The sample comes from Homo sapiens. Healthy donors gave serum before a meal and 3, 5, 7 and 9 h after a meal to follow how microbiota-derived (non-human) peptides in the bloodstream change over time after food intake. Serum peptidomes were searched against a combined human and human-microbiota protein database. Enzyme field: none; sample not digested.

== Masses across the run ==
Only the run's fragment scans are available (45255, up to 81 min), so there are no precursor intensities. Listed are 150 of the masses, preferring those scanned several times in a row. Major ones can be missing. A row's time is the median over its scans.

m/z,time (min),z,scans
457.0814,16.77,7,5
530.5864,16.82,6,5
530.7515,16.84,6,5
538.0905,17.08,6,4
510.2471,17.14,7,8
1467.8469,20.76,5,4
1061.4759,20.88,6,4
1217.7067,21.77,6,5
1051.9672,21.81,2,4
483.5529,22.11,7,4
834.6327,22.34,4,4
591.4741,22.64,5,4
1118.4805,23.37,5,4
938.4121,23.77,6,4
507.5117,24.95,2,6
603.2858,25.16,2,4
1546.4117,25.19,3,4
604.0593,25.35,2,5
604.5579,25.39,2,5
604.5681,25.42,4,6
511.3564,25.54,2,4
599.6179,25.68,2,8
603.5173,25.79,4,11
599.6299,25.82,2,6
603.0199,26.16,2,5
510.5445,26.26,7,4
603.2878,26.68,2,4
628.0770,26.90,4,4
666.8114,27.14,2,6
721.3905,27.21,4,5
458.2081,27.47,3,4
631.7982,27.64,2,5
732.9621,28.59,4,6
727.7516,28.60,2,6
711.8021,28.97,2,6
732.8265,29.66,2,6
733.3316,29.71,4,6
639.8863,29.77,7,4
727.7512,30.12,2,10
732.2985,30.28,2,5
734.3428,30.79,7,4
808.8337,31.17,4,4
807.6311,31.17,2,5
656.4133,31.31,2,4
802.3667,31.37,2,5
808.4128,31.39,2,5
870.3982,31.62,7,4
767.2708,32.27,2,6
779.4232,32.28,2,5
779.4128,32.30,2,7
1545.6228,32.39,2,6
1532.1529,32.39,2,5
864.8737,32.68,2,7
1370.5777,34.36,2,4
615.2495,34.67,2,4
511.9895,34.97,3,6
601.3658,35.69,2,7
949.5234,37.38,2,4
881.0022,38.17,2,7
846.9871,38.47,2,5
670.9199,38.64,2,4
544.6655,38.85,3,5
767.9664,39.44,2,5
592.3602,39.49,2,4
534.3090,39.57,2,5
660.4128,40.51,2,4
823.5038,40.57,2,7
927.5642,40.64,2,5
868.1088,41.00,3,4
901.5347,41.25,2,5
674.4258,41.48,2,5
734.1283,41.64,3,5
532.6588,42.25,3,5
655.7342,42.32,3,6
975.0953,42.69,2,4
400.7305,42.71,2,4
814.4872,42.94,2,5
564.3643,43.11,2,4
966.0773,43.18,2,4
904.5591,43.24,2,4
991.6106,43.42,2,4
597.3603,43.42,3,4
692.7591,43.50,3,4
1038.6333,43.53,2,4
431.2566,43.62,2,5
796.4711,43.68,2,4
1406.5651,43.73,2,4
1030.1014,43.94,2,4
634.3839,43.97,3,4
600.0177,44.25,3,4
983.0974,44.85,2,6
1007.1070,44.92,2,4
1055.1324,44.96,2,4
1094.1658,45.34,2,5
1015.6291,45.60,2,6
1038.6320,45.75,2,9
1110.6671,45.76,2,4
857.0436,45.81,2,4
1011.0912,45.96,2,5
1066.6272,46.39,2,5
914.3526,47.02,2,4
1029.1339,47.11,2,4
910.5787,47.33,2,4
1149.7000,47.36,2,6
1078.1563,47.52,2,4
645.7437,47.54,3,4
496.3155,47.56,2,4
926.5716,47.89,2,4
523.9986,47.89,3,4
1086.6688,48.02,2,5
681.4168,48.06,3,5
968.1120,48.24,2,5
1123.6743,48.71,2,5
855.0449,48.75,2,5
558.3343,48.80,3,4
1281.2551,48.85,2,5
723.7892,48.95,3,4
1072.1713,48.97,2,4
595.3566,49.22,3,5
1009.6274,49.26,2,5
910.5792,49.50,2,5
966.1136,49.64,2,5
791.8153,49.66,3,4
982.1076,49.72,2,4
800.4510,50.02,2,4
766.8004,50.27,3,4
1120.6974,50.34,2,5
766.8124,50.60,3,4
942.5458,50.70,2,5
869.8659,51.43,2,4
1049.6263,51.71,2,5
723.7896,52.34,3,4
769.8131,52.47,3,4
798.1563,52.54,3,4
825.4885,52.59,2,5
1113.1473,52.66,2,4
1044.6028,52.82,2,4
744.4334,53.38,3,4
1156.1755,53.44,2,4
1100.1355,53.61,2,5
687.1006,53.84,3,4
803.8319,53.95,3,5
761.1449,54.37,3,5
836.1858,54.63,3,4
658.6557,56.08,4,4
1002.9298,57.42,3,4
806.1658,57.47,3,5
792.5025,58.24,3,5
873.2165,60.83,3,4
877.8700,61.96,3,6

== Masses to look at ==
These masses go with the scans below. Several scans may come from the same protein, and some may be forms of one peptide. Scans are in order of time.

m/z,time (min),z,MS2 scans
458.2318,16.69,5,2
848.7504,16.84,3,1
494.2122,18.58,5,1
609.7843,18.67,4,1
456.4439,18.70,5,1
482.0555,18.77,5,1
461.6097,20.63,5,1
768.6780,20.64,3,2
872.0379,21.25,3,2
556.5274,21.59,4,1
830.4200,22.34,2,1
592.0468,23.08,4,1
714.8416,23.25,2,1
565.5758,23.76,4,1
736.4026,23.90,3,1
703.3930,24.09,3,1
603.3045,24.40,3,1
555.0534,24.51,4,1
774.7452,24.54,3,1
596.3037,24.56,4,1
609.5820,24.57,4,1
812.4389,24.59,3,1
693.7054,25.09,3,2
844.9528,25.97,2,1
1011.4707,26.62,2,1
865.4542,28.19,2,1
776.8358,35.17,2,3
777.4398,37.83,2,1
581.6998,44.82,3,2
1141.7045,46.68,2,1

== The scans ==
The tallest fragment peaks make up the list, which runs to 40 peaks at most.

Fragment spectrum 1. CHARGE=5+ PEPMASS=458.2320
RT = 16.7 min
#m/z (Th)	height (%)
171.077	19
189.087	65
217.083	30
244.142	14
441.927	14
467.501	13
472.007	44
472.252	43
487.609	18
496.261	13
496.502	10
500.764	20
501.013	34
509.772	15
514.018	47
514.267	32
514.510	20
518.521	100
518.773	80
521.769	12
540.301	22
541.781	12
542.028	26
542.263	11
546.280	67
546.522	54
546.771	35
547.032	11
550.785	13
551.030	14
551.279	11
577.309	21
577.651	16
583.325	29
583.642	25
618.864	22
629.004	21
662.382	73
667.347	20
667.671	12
Assignments: 618.86 -> y11++ | 662.38 -> y12++ +S | 441.93 -> y12+++ | 487.61 -> y13+++ +H | 540.30 -> y15+++ +GT | 583.33 -> y16+++ +E | 629.00 -> y17+++ +H | 667.35 -> y18+++ +D | 217.08 -> b2 +SE | 189.09 -> a2 | 667.67 -> y18+++ isotope
Suggested sequence: SEADHEGTHSTKRGHAKSRPV (very likely, 90%)
Protein: Fibrinogen alpha chain (FGA, P02671)

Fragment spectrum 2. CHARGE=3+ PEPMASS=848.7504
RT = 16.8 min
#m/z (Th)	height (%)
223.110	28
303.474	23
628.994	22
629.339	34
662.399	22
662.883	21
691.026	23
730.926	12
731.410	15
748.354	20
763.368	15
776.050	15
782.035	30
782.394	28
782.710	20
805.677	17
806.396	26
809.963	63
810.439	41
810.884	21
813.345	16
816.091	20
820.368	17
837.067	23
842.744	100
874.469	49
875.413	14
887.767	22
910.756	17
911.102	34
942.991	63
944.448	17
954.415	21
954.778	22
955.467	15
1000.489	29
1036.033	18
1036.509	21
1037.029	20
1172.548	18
Assignments: 662.40 -> y12++ | 730.93 -> y13++ +H | 809.96 -> y15++ +GT | 874.47 -> y16++ +E | 942.99 -> y17++ +H | 1000.49 -> y18++ +D | 1036.03 -> y19++ +A | 1172.55 -> y22++ +GSE | 944.45 -> b18++ | 842.74 -> precursor-H2O+++
Suggested sequence: EAGSEADHEGTHSTKRGHAKSRPV (very likely, 90%)
Protein: Fibrinogen alpha chain (FGA, P02671)

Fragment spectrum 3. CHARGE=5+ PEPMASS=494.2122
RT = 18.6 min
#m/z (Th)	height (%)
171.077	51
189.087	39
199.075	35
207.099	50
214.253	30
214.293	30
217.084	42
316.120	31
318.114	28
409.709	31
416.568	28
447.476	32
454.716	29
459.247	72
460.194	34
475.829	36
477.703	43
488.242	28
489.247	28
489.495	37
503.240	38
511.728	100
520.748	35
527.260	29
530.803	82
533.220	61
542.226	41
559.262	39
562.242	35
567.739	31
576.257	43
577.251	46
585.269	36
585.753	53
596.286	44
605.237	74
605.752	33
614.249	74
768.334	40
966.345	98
Assignments: 207.10 -> y2 +ST | 768.33 -> y7 | 477.70 -> y9++ +AD | 542.23 -> y10++ +E | 614.25 -> y12++ +GS | 217.08 -> b2 +ES | 520.75 -> b9++ | 585.27 -> b10++ +E | 533.22 -> y10-H2O++ | 199.08 -> b2-H2O | 454.72 -> b8-NH3++ | 576.26 -> b10-H2O++ | 189.09 -> a2 | 316.12 -> ADE internal | 318.11 -> MAD internal
Suggested sequence: ESKSYKMADEAGSEADHEGTHST (very likely, 90%)
Protein: Fibrinogen alpha chain (FGA, P02671)

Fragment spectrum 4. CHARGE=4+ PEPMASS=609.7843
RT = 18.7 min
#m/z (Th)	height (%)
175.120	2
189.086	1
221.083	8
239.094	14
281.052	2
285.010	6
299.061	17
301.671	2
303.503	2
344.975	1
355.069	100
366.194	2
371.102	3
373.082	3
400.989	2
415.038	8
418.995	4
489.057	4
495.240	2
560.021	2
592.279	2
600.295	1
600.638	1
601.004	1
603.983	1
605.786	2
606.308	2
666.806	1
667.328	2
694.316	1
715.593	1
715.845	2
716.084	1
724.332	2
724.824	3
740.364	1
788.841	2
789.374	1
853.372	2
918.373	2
Assignments: 175.12 -> y1 +R | 301.67 -> y5++ | 366.19 -> y6++ +E | 495.24 -> y8++ +EE | 666.81 -> b11++ | 724.33 -> b12++ +D | 788.84 -> b13++ +E | 853.37 -> b14++ +E | 600.30 -> b10-H2O++ | 724.82 -> b12++ isotope
Suggested sequence: AERIAYQRNDDDEEEAARER (very likely, 90%)
Protein: Caldesmon (CALD1, Q05682)

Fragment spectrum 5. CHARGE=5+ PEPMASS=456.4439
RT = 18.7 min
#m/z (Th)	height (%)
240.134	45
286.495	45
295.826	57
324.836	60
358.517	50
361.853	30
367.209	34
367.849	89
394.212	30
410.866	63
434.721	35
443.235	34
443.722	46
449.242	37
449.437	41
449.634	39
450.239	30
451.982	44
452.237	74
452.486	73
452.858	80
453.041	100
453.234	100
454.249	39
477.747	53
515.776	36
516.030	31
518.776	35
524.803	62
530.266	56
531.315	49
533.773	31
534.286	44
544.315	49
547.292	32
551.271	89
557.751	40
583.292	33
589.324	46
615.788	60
Assignments: 531.32 -> y4 | 524.80 -> y8++ | 589.32 -> y9++ +E | 443.24 -> b7++ | 295.83 -> b7+++ | 324.84 -> b8+++ +S | 551.27 -> b9++ +E | 367.85 -> b9+++ | 615.79 -> b10++ +E | 410.87 -> b10+++ | 583.29 -> b14+++ | 434.72 -> b7-NH3++ | 477.75 -> b8-H2O++ | 453.04 -> precursor-NH3^5 | 453.23 -> precursor-NH3^5 isotope
Suggested sequence: RRRGETESEEFEKLKQKQ (very likely, 90%)
Protein: Caldesmon (CALD1, Q05682)

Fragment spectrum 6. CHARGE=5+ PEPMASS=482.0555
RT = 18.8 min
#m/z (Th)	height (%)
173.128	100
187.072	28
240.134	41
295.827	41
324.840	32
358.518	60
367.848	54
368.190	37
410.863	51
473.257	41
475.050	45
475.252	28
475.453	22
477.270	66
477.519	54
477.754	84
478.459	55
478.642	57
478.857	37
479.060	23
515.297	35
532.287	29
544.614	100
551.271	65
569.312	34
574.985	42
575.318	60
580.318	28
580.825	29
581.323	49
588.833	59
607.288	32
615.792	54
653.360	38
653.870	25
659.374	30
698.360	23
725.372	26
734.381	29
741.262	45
Compared with scan 5, this peptide measures about 128.06 Da heavier. Shared peaks include scan 5's b7+++, b8+++, b9++, b9+++, b10++ and b10+++. Shifted by that mass, divided by the ion's charge: scan 5's y4 to 659.37 (y5 here), y8++ to 588.83 (y9++ here), y9++ to 653.36 (y10++ here).
Assignments: 659.37 -> y5 | 515.30 -> y8++ +EKL | 588.83 -> y9++ +F | 653.36 -> y10++ +E | 295.83 -> b7+++ | 324.84 -> b8+++ +S | 551.27 -> b9++ +E | 367.85 -> b9+++ | 615.79 -> b10++ +E | 410.86 -> b10+++ | 580.32 -> y9-NH3++ | 477.75 -> b8-H2O++ | 607.29 -> b10-NH3++ | 478.46 -> precursor-H2O^5 | 478.64 -> precursor-NH3^5 | 580.83 -> y9-NH3++ isotope | 653.87 -> y10++ isotope
Suggested sequence: RRRGETESEEFEKLKQKQQ (very likely, 90%)
Protein: Caldesmon (CALD1, Q05682)

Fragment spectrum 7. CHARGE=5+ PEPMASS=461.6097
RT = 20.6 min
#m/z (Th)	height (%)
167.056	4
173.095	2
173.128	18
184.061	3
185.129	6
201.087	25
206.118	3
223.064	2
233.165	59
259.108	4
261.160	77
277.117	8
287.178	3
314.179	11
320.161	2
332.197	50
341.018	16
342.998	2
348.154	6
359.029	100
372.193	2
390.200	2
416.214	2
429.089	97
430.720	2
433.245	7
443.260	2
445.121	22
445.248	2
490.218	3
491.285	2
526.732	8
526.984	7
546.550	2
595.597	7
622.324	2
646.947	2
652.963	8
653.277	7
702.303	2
Assignments: 491.29 -> y4 | 622.32 -> y5 +M | 430.72 -> y7++ +TH | 595.60 -> y14+++ | 652.96 -> y16+++ +GD | 173.10 -> y3-H2O++ | 173.13 -> a2
Suggested sequence: SIFGDHRDEEEETHMKKSE (very likely, 90%)
Protein: Drebrin (DBN1, Q16643)

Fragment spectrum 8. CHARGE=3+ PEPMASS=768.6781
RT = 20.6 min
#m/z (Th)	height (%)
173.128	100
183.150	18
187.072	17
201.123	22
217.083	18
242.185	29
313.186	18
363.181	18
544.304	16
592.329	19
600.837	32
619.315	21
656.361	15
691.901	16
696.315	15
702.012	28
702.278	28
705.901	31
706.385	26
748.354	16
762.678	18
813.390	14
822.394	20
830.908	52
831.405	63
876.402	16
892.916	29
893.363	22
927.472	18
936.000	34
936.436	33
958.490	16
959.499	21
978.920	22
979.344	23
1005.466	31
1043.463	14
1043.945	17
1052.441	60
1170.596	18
Assignments: 363.18 -> y3 +KSE | 892.92 -> y14++ | 978.92 -> y16++ +GD | 1052.44 -> y17++ +F | 201.12 -> b2 +SI | 813.39 -> b7 | 217.08 -> y2-H2O | 1043.46 -> y17-H2O++ | 1043.95 -> y17-NH3++ | 173.13 -> a2 | 762.68 -> precursor-H2O+++
Suggested sequence: SIFGDHRDEEEETHMKKSE (very likely, 90%)
Protein: Drebrin (DBN1, Q16643)

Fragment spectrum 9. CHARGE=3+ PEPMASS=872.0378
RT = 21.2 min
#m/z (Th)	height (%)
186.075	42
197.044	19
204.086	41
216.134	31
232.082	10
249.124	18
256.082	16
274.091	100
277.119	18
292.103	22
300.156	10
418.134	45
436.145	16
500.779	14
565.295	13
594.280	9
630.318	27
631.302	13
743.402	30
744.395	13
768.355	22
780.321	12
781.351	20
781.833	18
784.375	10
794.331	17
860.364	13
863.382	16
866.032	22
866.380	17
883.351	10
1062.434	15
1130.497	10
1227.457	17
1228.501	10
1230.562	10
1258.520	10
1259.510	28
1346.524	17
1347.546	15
Assignments: 768.36 -> y7 | 883.35 -> y8 +D | 1227.46 -> y12 | 277.12 -> b2 +FE | 594.28 -> b10++ | 866.38 -> b16++ | 249.12 -> a2 | 866.03 -> precursor-H2O+++
Suggested sequence: FESKSYKMADEAGSEADHEGTHST (toss-up, 60%) / none of these (toss-up, 40%)
Protein: Fibrinogen alpha chain (FGA, P02671), if the peptide is right

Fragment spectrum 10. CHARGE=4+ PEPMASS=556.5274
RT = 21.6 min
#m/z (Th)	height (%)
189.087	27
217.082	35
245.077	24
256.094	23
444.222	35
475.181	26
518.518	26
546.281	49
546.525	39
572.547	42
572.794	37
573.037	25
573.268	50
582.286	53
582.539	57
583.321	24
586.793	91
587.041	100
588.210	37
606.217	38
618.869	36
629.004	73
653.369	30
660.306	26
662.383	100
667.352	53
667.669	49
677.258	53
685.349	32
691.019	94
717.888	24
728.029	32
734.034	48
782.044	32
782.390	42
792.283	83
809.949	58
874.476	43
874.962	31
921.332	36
Assignments: 653.37 -> y10++ | 717.89 -> y11++ +E | 444.22 -> b4 | 573.27 -> b5 +E | 660.31 -> b6 +S | 782.39 -> b13++
Suggested sequence: RGETESEEFEKLKQKQQE (very likely, 90%)
Protein: Caldesmon (CALD1, Q05682)

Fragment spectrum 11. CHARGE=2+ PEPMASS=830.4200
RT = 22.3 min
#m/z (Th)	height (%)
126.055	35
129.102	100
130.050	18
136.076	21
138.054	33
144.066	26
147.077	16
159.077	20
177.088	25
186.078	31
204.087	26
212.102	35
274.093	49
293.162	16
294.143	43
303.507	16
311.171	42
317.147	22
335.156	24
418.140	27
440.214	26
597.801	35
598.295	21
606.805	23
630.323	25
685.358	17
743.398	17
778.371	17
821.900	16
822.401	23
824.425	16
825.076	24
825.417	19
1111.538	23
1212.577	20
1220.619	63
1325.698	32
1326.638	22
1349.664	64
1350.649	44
Assignments: 177.09 -> y2 +SA | 335.16 -> y4 +TG | 1220.62 -> y13 | 1349.66 -> y14 +E | 212.10 -> b2 +NP | 311.17 -> b3 +V | 440.21 -> b4 +E | 1111.54 -> b11 | 1212.58 -> b12 +T | 606.81 -> b12++ | 1325.70 -> b13 +I | 159.08 -> y2-H2O | 317.15 -> y4-H2O | 293.16 -> b3-H2O | 294.14 -> b3-NH3 | 597.80 -> b12-H2O++ | 598.30 -> b12-NH3++ | 821.90 -> precursor-NH3++ | 822.40 -> precursor-NH3++ isotope | 1350.65 -> y14 isotope
Suggested sequence: NPVEGSSGRQVTITGSA (very likely, 90%)
Protein: Poly(rC)-binding protein 1 (PCBP1, Q15365)

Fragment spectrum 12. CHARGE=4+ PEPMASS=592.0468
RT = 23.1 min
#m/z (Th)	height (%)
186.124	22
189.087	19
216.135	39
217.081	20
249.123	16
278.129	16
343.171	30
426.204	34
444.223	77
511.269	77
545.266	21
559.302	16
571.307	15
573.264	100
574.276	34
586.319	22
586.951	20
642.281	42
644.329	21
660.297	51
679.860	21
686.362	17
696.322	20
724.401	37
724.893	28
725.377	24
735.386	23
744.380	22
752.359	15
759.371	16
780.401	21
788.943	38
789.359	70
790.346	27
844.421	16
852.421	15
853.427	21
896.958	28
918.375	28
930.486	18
Relative to scan 10, this peptide measures about 142.08 Da heavier. The peaks in common include that scan's b4, b5 and b6. Shifted by that mass, divided by the ion's charge: scan 10's y10++ to 724.40 (y12++ here), y11++ to 788.94 (y13++ here).
Assignments: 930.49 -> y8 | 724.40 -> y12++ | 788.94 -> y13++ +E | 853.43 -> y14++ +E | 896.96 -> y15++ +S | 343.17 -> b3 +RGE | 444.22 -> b4 +T | 573.26 -> b5 +E | 660.30 -> b6 +S | 789.36 -> b7 +E | 918.38 -> b8 +E | 759.37 -> b19+++ | 780.40 -> y13-NH3++ | 844.42 -> y14-H2O++ | 426.20 -> b4-H2O | 278.13 -> b5-H2O++ | 642.28 -> b6-H2O | 545.27 -> a5 | 189.09 -> ES-CO internal | 217.08 -> ES internal | 574.28 -> b5 isotope | 724.89 -> y12++ isotope
Suggested sequence: RGETESEEFEKLKQKQQEAA (very likely, 90%)
Protein: Caldesmon (CALD1, Q05682)

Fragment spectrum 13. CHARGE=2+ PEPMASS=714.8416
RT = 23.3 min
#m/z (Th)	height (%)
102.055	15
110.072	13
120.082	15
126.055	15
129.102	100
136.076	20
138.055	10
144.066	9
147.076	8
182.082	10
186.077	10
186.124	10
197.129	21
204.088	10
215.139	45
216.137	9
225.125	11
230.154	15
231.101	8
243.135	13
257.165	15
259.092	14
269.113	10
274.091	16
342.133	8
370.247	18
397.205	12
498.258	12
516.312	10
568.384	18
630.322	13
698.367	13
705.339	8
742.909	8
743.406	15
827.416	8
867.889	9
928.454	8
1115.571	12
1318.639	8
Assignments: 182.08 -> y1 +Y | 269.11 -> y2 +S | 397.21 -> y3 +K | 498.26 -> y4 +T | 698.37 -> y6 +TV | 827.42 -> y7 +E | 928.45 -> y8 +T | 243.14 -> b2 +EI | 225.13 -> b2-H2O | 102.06 -> a1 | 215.14 -> a2 | 136.08 -> immonium Y
Suggested sequence: EIEETETVTKSY (near certain, 99%)
Protein: Caldesmon (CALD1, Q05682)

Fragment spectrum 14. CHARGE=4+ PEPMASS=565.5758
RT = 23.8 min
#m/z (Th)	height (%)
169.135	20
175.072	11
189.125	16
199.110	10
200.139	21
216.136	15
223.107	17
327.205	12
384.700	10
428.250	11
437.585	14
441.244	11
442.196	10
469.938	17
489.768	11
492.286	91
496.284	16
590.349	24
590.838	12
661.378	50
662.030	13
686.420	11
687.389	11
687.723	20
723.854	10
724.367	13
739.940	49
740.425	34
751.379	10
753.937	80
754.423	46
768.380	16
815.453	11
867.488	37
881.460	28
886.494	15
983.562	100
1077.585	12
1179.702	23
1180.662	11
Assignments: 686.42 -> y6 | 815.45 -> y7 +E | 886.49 -> y8 +A | 983.56 -> y9 +P | 492.29 -> y9++ | 1179.70 -> y11 +PV | 590.35 -> y11++ | 469.94 -> y13+++ +DL | 867.49 -> y17++ | 200.14 -> b2 +AK | 687.39 -> b14++ | 327.21 -> KPT internal | 442.20 -> PAASD internal
Suggested sequence: AKPTKPAASDLPVPAEGVRNIK (very likely, 90%)
Protein: Caldesmon (CALD1, Q05682)

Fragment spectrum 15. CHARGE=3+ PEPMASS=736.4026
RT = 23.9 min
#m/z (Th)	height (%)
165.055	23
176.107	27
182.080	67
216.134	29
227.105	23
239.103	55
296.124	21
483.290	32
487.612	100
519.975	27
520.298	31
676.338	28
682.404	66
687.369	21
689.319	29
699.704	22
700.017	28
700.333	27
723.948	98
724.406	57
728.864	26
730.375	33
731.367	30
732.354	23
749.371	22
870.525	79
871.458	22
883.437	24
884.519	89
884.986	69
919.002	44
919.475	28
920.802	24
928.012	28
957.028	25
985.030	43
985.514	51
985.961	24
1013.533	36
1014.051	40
Assignments: 182.08 -> y1 +Y | 239.10 -> y2 +G | 296.12 -> y3 +G | 520.30 -> b9++ | 682.40 -> b12++ +RPA | 884.52 -> b16++ | 928.01 -> b17++ +S | 985.03 -> b19++ +GG | 1013.53 -> b20++ +G | 676.34 -> y14-NH3++ | 724.41 -> b6-H2O | 919.00 -> b17-H2O++ | 730.38 -> precursor-H2O+++ | 1014.05 -> b20++ isotope
Suggested sequence: KKREEAPSLRPAPPPISGGGY (very likely, 90%)
Protein: Fibrinogen beta chain (FGB, P02675)

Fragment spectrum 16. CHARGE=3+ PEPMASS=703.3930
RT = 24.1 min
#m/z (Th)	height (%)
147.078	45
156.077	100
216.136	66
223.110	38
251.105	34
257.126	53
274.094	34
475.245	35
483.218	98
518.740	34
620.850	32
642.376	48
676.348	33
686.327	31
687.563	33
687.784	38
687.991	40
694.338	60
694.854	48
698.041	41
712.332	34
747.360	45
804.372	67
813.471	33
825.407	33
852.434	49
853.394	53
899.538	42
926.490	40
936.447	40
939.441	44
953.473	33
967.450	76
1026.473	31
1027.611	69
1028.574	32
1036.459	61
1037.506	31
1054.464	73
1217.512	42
Assignments: 156.08 -> y1 +H | 257.13 -> y2 +T | 483.22 -> y4 +PE | 712.33 -> y6 +TQ | 825.41 -> y7 +L | 953.47 -> y8 +Q | 899.54 -> b8 | 1027.61 -> b9 +Q | 642.38 -> b11++ +KQ | 813.47 -> b14++ +LTQ | 926.49 -> b16++ +PE | 694.34 -> y6-H2O | 936.45 -> y8-NH3
Suggested sequence: GKLRSPFLQKQLTQPETH (very likely, 90%)
Protein: Drebrin-like protein (DBNL, Q9UJU6)

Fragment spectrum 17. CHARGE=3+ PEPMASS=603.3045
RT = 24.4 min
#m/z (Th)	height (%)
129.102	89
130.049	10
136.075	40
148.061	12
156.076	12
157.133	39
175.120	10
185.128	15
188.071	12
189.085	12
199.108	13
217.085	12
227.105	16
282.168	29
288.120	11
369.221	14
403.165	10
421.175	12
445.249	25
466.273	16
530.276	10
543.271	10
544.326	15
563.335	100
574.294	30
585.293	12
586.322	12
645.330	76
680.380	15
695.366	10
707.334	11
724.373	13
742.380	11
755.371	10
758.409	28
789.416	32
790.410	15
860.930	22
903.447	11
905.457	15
Assignments: 175.12 -> y1 +R | 369.22 -> y3 +PP | 466.27 -> y4 +P | 563.34 -> y5 +P | 282.17 -> y5++ | 789.42 -> y7 +PE | 903.45 -> y8 +N | 185.13 -> b2 +AI | 543.27 -> b6 | 742.38 -> b8 +AQ | 905.46 -> b9 +Y | 695.37 -> y13-H2O++ | 724.37 -> b8-H2O | 157.13 -> a2 | 189.09 -> SE-CO internal | 199.11 -> PE-CO internal | 217.09 -> SE internal | 227.11 -> PE internal | 288.12 -> SEA internal | 136.08 -> immonium Y | 790.41 -> y7 isotope
Suggested sequence: AISEAAAQYNPEPPPPR (near certain, 99%)
Protein: Calpain small subunit 1 (CAPNS1, P04632)
Likely co-fragmented peptide: EGDFLAEGGGVR [z=2] - 445.25 -> y5 | 574.29 -> y6 | 645.33 -> y7 | 758.41 -> y8

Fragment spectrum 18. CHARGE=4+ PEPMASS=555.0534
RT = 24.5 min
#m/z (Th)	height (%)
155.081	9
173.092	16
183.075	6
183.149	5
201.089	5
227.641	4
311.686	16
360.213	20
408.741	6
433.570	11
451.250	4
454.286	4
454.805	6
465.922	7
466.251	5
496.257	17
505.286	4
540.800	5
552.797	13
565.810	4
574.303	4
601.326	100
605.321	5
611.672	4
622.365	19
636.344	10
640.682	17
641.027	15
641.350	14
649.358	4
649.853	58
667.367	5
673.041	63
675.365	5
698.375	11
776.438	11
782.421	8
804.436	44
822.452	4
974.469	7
Assignments: 496.26 -> y10++ | 552.80 -> y11++ +I | 601.33 -> y12++ +P | 649.85 -> y13++ +P | 433.57 -> y13+++ | 698.38 -> y14++ +P | 465.92 -> y14+++ | 782.42 -> y16++ +PA | 611.67 -> y18+++ +LR | 640.68 -> y19+++ +S | 673.04 -> y20+++ +P | 201.09 -> b2 +EA | 822.45 -> b8 | 974.47 -> y10-NH3 | 183.08 -> b2-H2O | 636.34 -> b6-H2O | 804.44 -> b8-H2O | 451.25 -> b9-H2O++ | 173.09 -> a2 | 622.37 -> PSLRPA internal | 466.25 -> y14+++ isotope | 641.03 -> y19+++ isotope | 641.35 -> y19+++ 2nd isotope
Suggested sequence: EAPSLRPAPPPISGGGYRARPA (very likely, 90%)
Protein: Fibrinogen beta chain (FGB, P02675)

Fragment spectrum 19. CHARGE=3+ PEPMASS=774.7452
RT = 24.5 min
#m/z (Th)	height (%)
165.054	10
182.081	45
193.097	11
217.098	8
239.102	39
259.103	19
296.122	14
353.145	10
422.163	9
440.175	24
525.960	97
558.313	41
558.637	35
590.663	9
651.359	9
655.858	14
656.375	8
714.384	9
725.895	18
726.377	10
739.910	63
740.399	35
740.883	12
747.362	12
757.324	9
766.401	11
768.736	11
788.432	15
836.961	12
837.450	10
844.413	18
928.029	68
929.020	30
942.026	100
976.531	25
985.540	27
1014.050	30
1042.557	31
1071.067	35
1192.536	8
Relative to scan 15, this peptide measures about 115.03 Da heavier. The peaks in common include that scan's y1, y2 and y3. Moved by the same mass, divided by the ion's charge: that scan's b12++ to 739.91 (b13++ here), b16++ to 942.03 (b17++ here), b17++ to 985.54 (b18++ here), b19++ to 1042.56 (b20++ here), b20++ to 1071.07 (b21++ here).
Assignments: 182.08 -> y1 +Y | 239.10 -> y2 +G | 296.12 -> y3 +G | 353.15 -> y4 +G | 440.18 -> y5 +S | 747.36 -> y8 +PPI | 844.41 -> y9 +P | 655.86 -> b11++ | 739.91 -> b13++ +PA | 788.43 -> b14++ +P | 836.96 -> b15++ +P | 942.03 -> b17++ +PI | 985.54 -> b18++ +S | 1014.05 -> b19++ +G | 1042.56 -> b20++ +G | 1071.07 -> b21++ +G | 422.16 -> y5-H2O | 976.53 -> b18-H2O++ | 768.74 -> precursor-H2O+++ | 259.10 -> SGGG internal | 740.40 -> b13++ isotope | 837.45 -> b15++ isotope
Suggested sequence: DKKREEAPSLRPAPPPISGGGY (very likely, 90%)
Protein: Fibrinogen beta chain (FGB, P02675)

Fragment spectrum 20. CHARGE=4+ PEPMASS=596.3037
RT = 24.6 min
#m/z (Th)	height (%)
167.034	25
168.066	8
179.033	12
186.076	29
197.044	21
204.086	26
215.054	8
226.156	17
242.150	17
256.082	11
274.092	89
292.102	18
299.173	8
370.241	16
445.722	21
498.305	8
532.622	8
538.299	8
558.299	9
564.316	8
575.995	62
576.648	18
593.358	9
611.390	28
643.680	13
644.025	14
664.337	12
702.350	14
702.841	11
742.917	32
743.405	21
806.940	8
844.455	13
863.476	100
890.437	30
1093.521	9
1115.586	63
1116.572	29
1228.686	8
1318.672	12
Assignments: 743.41 -> b8 | 1115.59 -> b11 +QFP | 1228.69 -> b12 +I | 1116.57 -> b11 isotope
Suggested sequence: AISSSSIPQFPITSDSTISTLET (toss-up, 60%) / none of these (toss-up, 40%)
Protein: Circadian clock protein PASD1 (PASD1, Q8IV76), if the peptide is right

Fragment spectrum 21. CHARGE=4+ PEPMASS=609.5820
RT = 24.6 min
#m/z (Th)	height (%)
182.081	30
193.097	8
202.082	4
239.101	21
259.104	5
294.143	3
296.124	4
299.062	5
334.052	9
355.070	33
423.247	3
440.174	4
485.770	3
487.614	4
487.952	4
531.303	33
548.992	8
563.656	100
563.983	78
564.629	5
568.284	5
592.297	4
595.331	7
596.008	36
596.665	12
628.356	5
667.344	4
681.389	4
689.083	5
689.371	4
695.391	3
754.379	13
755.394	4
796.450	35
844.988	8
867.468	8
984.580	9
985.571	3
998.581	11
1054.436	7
Relative to scan 19, this peptide measures about 113.09 Da heavier. The peaks in common include that scan's y1, y2, y3 and y5. Shifted by that mass, divided by the ion's charge: that scan's b13++ to 796.45 (b14++ here), b14++ to 844.99 (b15++ here), b17++ to 998.58 (b18++ here).
Assignments: 182.08 -> y1 +Y | 239.10 -> y2 +G | 296.12 -> y3 +G | 440.17 -> y5 +SG | 485.77 -> b8++ | 423.25 -> b11+++ +PSL | 796.45 -> b14++ +RPA | 531.30 -> b14+++ | 844.99 -> b15++ +P | 563.66 -> b15+++ | 596.01 -> b16+++ +P | 628.36 -> b17+++ +P | 998.58 -> b18++ +I | 202.08 -> SGG internal | 259.10 -> SGGG internal | 563.98 -> b15+++ isotope
Suggested sequence: LDKKREEAPSLRPAPPPISGGGY (very likely, 90%)
Protein: Fibrinogen beta chain (FGB, P02675)

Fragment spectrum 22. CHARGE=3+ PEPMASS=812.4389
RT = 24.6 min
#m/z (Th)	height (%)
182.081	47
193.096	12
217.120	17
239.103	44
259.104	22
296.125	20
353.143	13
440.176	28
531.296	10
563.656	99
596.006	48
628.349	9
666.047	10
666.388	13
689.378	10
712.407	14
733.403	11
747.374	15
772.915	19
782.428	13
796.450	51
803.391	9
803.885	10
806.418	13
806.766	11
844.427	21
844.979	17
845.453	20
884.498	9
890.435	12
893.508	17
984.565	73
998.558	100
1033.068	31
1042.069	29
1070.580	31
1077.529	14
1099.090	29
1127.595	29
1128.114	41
Same neutral mass as scan 21, at another charge and at about the same time. The peaks in common include that scan's b14++, b15++, b18++, y1, y2, y3 and y5.
Assignments: 182.08 -> y1 +Y | 239.10 -> y2 +G | 296.13 -> y3 +G | 353.14 -> y4 +G | 440.18 -> y5 +S | 747.37 -> y8 +PPI | 844.43 -> y9 +P | 733.40 -> y15++ | 712.41 -> b12++ | 796.45 -> b14++ +PA | 844.98 -> b15++ +P | 893.51 -> b16++ +P | 998.56 -> b18++ +PI | 1042.07 -> b19++ +S | 1070.58 -> b20++ +G | 1099.09 -> b21++ +G | 1127.60 -> b22++ +G | 884.50 -> b16-H2O++ | 1033.07 -> b19-H2O++ | 806.42 -> precursor-H2O+++ | 806.77 -> precursor-NH3+++ | 259.10 -> SGGG internal | 1128.11 -> b22++ isotope
Suggested sequence: LDKKREEAPSLRPAPPPISGGGY (very likely, 90%)
Protein: Fibrinogen beta chain (FGB, P02675)

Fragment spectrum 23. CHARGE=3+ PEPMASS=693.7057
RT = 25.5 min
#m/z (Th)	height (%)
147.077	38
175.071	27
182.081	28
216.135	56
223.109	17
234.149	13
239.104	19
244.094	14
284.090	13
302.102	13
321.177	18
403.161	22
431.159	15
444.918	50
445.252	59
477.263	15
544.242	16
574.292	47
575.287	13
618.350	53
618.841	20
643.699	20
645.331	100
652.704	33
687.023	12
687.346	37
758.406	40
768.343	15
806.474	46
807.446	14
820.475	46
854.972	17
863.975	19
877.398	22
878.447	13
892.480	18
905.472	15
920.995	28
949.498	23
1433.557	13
Relative to scan 15, this peptide measures about 128.09 Da lighter. Recurring here: that scan's y1 and y2. Shifted by that mass, divided by the ion's charge: that scan's b12++ to 618.35 (b11++ here), b16++ to 820.48 (b15++ here), b17++ to 863.98 (b16++ here), b19++ to 921.00 (b18++ here), b20++ to 949.50 (b19++ here).
Assignments: 182.08 -> y1 +Y | 239.10 -> y2 +G | 618.35 -> b11++ | 820.48 -> b15++ | 863.98 -> b16++ +S | 892.48 -> b17++ +G | 921.00 -> b18++ +G | 949.50 -> b19++ +G | 574.29 -> b10-NH3++ | 854.97 -> b16-H2O++ | 618.84 -> b11++ isotope
Suggested sequence: KREEAPSLRPAPPPISGGGY (very likely, 90%)
Protein: Fibrinogen beta chain (FGB, P02675)

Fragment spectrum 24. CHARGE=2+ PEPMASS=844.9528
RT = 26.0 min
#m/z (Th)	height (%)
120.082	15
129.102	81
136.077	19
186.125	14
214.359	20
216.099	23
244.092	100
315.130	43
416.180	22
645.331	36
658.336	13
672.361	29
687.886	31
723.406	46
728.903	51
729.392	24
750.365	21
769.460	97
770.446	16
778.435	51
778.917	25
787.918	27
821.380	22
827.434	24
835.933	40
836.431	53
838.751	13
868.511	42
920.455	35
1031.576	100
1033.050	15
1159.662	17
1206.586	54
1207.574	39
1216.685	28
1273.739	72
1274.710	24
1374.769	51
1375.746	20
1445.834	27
Assignments: 769.46 -> y7 | 868.51 -> y8 +V | 1031.58 -> y9 +Y | 1159.66 -> y10 +K | 1216.69 -> y11 +G | 1273.74 -> y12 +G | 1374.77 -> y13 +T | 687.89 -> y13++ | 1445.83 -> y14 +A | 723.41 -> y14++ | 787.92 -> y15++ +E | 244.09 -> b2 +NE | 315.13 -> b3 +A | 416.18 -> b4 +T | 658.34 -> b7 +GGK | 821.38 -> b8 +Y | 920.46 -> b9 +V | 672.36 -> b13++ | 728.90 -> b14++ +L | 778.44 -> b15++ +V | 778.92 -> y15-H2O++ | 216.10 -> a2 | 835.93 -> precursor-H2O++ | 836.43 -> precursor-NH3++ | 186.13 -> GK internal | 136.08 -> immonium Y | 729.39 -> b14++ isotope
Suggested sequence: NEATGGKYVPRAVLVD (near certain, 99%)
Protein: Tubulin beta-4B chain (TUBB4B, P68371)

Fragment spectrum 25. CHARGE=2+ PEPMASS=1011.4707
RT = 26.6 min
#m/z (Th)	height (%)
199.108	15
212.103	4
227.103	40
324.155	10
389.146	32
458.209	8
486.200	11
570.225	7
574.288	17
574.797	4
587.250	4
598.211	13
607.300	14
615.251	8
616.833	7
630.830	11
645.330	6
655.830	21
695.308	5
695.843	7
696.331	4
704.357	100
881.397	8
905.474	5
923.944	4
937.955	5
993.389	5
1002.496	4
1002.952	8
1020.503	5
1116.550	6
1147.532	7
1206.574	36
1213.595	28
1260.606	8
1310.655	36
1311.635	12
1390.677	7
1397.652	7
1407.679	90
Assignments: 1116.55 -> y9 | 1213.60 -> y10 +P | 607.30 -> y10++ | 1310.66 -> y11 +P | 655.83 -> y11++ | 1407.68 -> y12 +P | 704.36 -> y12++ | 389.15 -> b3 +[-17.0265]-QYN | 486.20 -> b4 +P | 615.25 -> b5 +E | 1260.61 -> b11 | 1397.65 -> b12 +H | 881.40 -> b15++ +YSN | 937.96 -> b16++ +I | 1390.68 -> y12-NH3 | 695.84 -> y12-NH3++ | 598.21 -> b5-NH3 | 458.21 -> a4 | 587.25 -> a5 | 1002.95 -> precursor-NH3++ | 199.11 -> PE-CO internal | 212.10 -> NP internal | 227.10 -> PE internal | 324.16 -> PEP internal
Suggested sequence: [-17.0265]-QYNPEPPPPRTHYSNIE (near certain, 99%)
Protein: Calpain small subunit 1 (CAPNS1, P04632)

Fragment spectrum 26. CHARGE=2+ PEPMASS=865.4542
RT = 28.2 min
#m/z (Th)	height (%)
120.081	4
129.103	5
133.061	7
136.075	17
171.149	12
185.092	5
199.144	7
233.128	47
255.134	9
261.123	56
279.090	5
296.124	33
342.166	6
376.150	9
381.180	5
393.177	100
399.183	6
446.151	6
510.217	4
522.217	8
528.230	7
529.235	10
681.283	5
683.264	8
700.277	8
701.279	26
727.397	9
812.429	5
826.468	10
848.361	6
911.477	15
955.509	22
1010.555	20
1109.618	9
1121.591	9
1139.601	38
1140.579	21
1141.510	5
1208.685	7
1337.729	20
Assignments: 133.06 -> y1 +N | 296.12 -> y2 +Y | 393.18 -> y3 +P | 522.22 -> y4 +E | 199.14 -> b2 +VV | 1010.56 -> b10 | 1109.62 -> b11 +V | 1208.69 -> b12 +V | 1337.73 -> b13 +E | 376.15 -> y3-NH3 | 171.15 -> a2 | 185.09 -> PS internal | 233.13 -> PY-CO internal | 261.12 -> PY internal | 136.08 -> immonium Y
Suggested sequence: VVPSPKVSDTVVEPYN (very likely, 90%)
Protein: Tubulin beta-4B chain (TUBB4B, P68371) (or a close relative)

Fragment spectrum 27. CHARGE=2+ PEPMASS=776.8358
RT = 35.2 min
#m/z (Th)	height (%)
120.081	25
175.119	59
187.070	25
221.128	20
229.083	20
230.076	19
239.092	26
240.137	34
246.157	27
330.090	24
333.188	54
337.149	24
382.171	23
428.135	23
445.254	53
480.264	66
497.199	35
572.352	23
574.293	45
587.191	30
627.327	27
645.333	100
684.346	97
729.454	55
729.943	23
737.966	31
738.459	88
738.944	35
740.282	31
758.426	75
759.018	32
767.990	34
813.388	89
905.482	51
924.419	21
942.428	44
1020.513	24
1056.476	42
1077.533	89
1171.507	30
Assignments: 175.12 -> y1 +R | 246.16 -> y2 +A | 333.19 -> y3 +S | 480.26 -> y4 +F | 627.33 -> y5 +F | 684.35 -> y6 +G | 813.39 -> y7 +E | 942.43 -> y8 +E | 1056.48 -> y9 +N | 1171.51 -> y10 +D | 382.17 -> b4 | 497.20 -> b5 +D | 740.28 -> b7 +NE | 924.42 -> y8-H2O | 240.14 -> a3 | 187.07 -> EG internal | 230.08 -> ND internal | 120.08 -> immonium F
Suggested sequence: [-17.0265]-QGVNDNEEGFFSAR (near certain, 99%)
Protein: Fibrinogen beta chain (FGB, P02675)

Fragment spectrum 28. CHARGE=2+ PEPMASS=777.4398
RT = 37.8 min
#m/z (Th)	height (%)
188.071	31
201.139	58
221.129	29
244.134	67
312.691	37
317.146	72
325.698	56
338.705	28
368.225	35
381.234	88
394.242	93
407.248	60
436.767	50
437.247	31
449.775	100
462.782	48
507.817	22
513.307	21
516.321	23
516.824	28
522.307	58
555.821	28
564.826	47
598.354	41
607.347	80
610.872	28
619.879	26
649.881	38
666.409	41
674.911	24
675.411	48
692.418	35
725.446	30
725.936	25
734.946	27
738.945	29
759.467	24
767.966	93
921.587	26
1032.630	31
Assignments: no ion series assigned
Suggested sequence: no confident match

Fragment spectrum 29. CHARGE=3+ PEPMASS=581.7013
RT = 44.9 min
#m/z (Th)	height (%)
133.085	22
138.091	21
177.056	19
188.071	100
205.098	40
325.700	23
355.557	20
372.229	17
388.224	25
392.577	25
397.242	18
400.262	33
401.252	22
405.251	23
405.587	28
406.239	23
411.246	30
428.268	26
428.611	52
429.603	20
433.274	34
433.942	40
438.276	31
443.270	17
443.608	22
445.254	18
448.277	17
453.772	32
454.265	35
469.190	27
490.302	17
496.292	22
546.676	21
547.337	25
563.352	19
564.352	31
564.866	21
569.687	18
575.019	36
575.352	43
Assignments: no ion series assigned
Suggested sequence: not identified

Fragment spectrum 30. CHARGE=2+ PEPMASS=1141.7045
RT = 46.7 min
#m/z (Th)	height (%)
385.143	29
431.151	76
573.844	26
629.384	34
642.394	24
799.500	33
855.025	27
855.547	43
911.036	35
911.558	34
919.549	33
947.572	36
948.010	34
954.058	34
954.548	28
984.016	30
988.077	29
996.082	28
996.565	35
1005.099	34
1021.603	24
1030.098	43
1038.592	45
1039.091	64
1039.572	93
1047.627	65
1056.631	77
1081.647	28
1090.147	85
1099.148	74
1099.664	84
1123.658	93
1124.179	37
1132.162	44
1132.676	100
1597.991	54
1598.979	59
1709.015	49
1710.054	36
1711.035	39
Assignments: no ion series assigned
Suggested sequence: no reliable match

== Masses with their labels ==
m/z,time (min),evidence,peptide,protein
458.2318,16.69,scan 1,SEADHEGTHSTKRGHAKSRPV,FGA
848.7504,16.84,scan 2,EAGSEADHEGTHSTKRGHAKSRPV,FGA
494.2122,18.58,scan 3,ESKSYKMADEAGSEADHEGTHST,FGA
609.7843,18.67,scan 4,AERIAYQRNDDDEEEAARER,CALD1
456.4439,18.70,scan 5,RRRGETESEEFEKLKQKQ,CALD1
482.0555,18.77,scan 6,RRRGETESEEFEKLKQKQQ,CALD1
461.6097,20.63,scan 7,SIFGDHRDEEEETHMKKSE,DBN1
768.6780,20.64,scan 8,SIFGDHRDEEEETHMKKSE,DBN1
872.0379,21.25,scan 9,FESKSYKMADEAGSEADHEGTHST (uncertain),"FGA, if the peptide is right"
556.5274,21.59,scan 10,RGETESEEFEKLKQKQQE,CALD1
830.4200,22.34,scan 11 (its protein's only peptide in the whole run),NPVEGSSGRQVTITGSA,PCBP1 (rests on one peptide)
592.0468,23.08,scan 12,RGETESEEFEKLKQKQQEAA,CALD1
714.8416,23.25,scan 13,EIEETETVTKSY,CALD1
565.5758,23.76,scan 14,AKPTKPAASDLPVPAEGVRNIK,CALD1
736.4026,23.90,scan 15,KKREEAPSLRPAPPPISGGGY,FGB
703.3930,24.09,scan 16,GKLRSPFLQKQLTQPETH,DBNL
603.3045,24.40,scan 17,AISEAAAQYNPEPPPPR,CAPNS1
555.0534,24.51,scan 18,EAPSLRPAPPPISGGGYRARPA,FGB
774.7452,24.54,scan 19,DKKREEAPSLRPAPPPISGGGY,FGB
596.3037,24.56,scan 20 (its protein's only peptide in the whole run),AISSSSIPQFPITSDSTISTLET (uncertain),"PASD1, if the peptide is right (rests on one peptide)"
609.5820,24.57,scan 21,LDKKREEAPSLRPAPPPISGGGY,FGB
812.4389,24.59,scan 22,LDKKREEAPSLRPAPPPISGGGY,FGB
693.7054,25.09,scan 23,KREEAPSLRPAPPPISGGGY,FGB
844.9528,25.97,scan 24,NEATGGKYVPRAVLVD,TUBB4B
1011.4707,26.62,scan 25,[-17.0265]-QYNPEPPPPRTHYSNIE,CAPNS1
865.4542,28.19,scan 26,VVPSPKVSDTVVEPYN,TUBB4B (or a close relative)
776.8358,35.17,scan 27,[-17.0265]-QGVNDNEEGFFSAR,FGB
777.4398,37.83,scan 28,unassigned,-
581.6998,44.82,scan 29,unassigned,-
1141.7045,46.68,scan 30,unassigned,-

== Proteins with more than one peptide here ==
- Scans 1, 2 and 3: 3 peptides of Fibrinogen alpha chain (FGA, P02671). These scans cover residues 597-629 of its 866 residues. Scan 9 may belong here too.
- Scans 4, 5, 6, 10, 12, 13 and 14: 7 peptides of Caldesmon (CALD1, Q05682). These scans cover residues 22-41, 161-172, 541-562 and 692-713 of its 793 residues.
- Scans 15, 18, 19, 21, 22, 23 and 27: 6 peptides of Fibrinogen beta chain (FGB, P02675). These scans cover residues 31-44 and 49-76 of its 491 residues.
- Scans 17 and 25: 2 peptides of Calpain small subunit 1 (CAPNS1, P04632). These scans cover residues 68-91 of its 268 residues.
- Scans 24 and 26: 2 peptides of Tubulin beta-4B chain (TUBB4B, P68371). These scans cover residues 52-67 and 169-184 of its 445 residues. 1 of the peptides could also come from a close relative.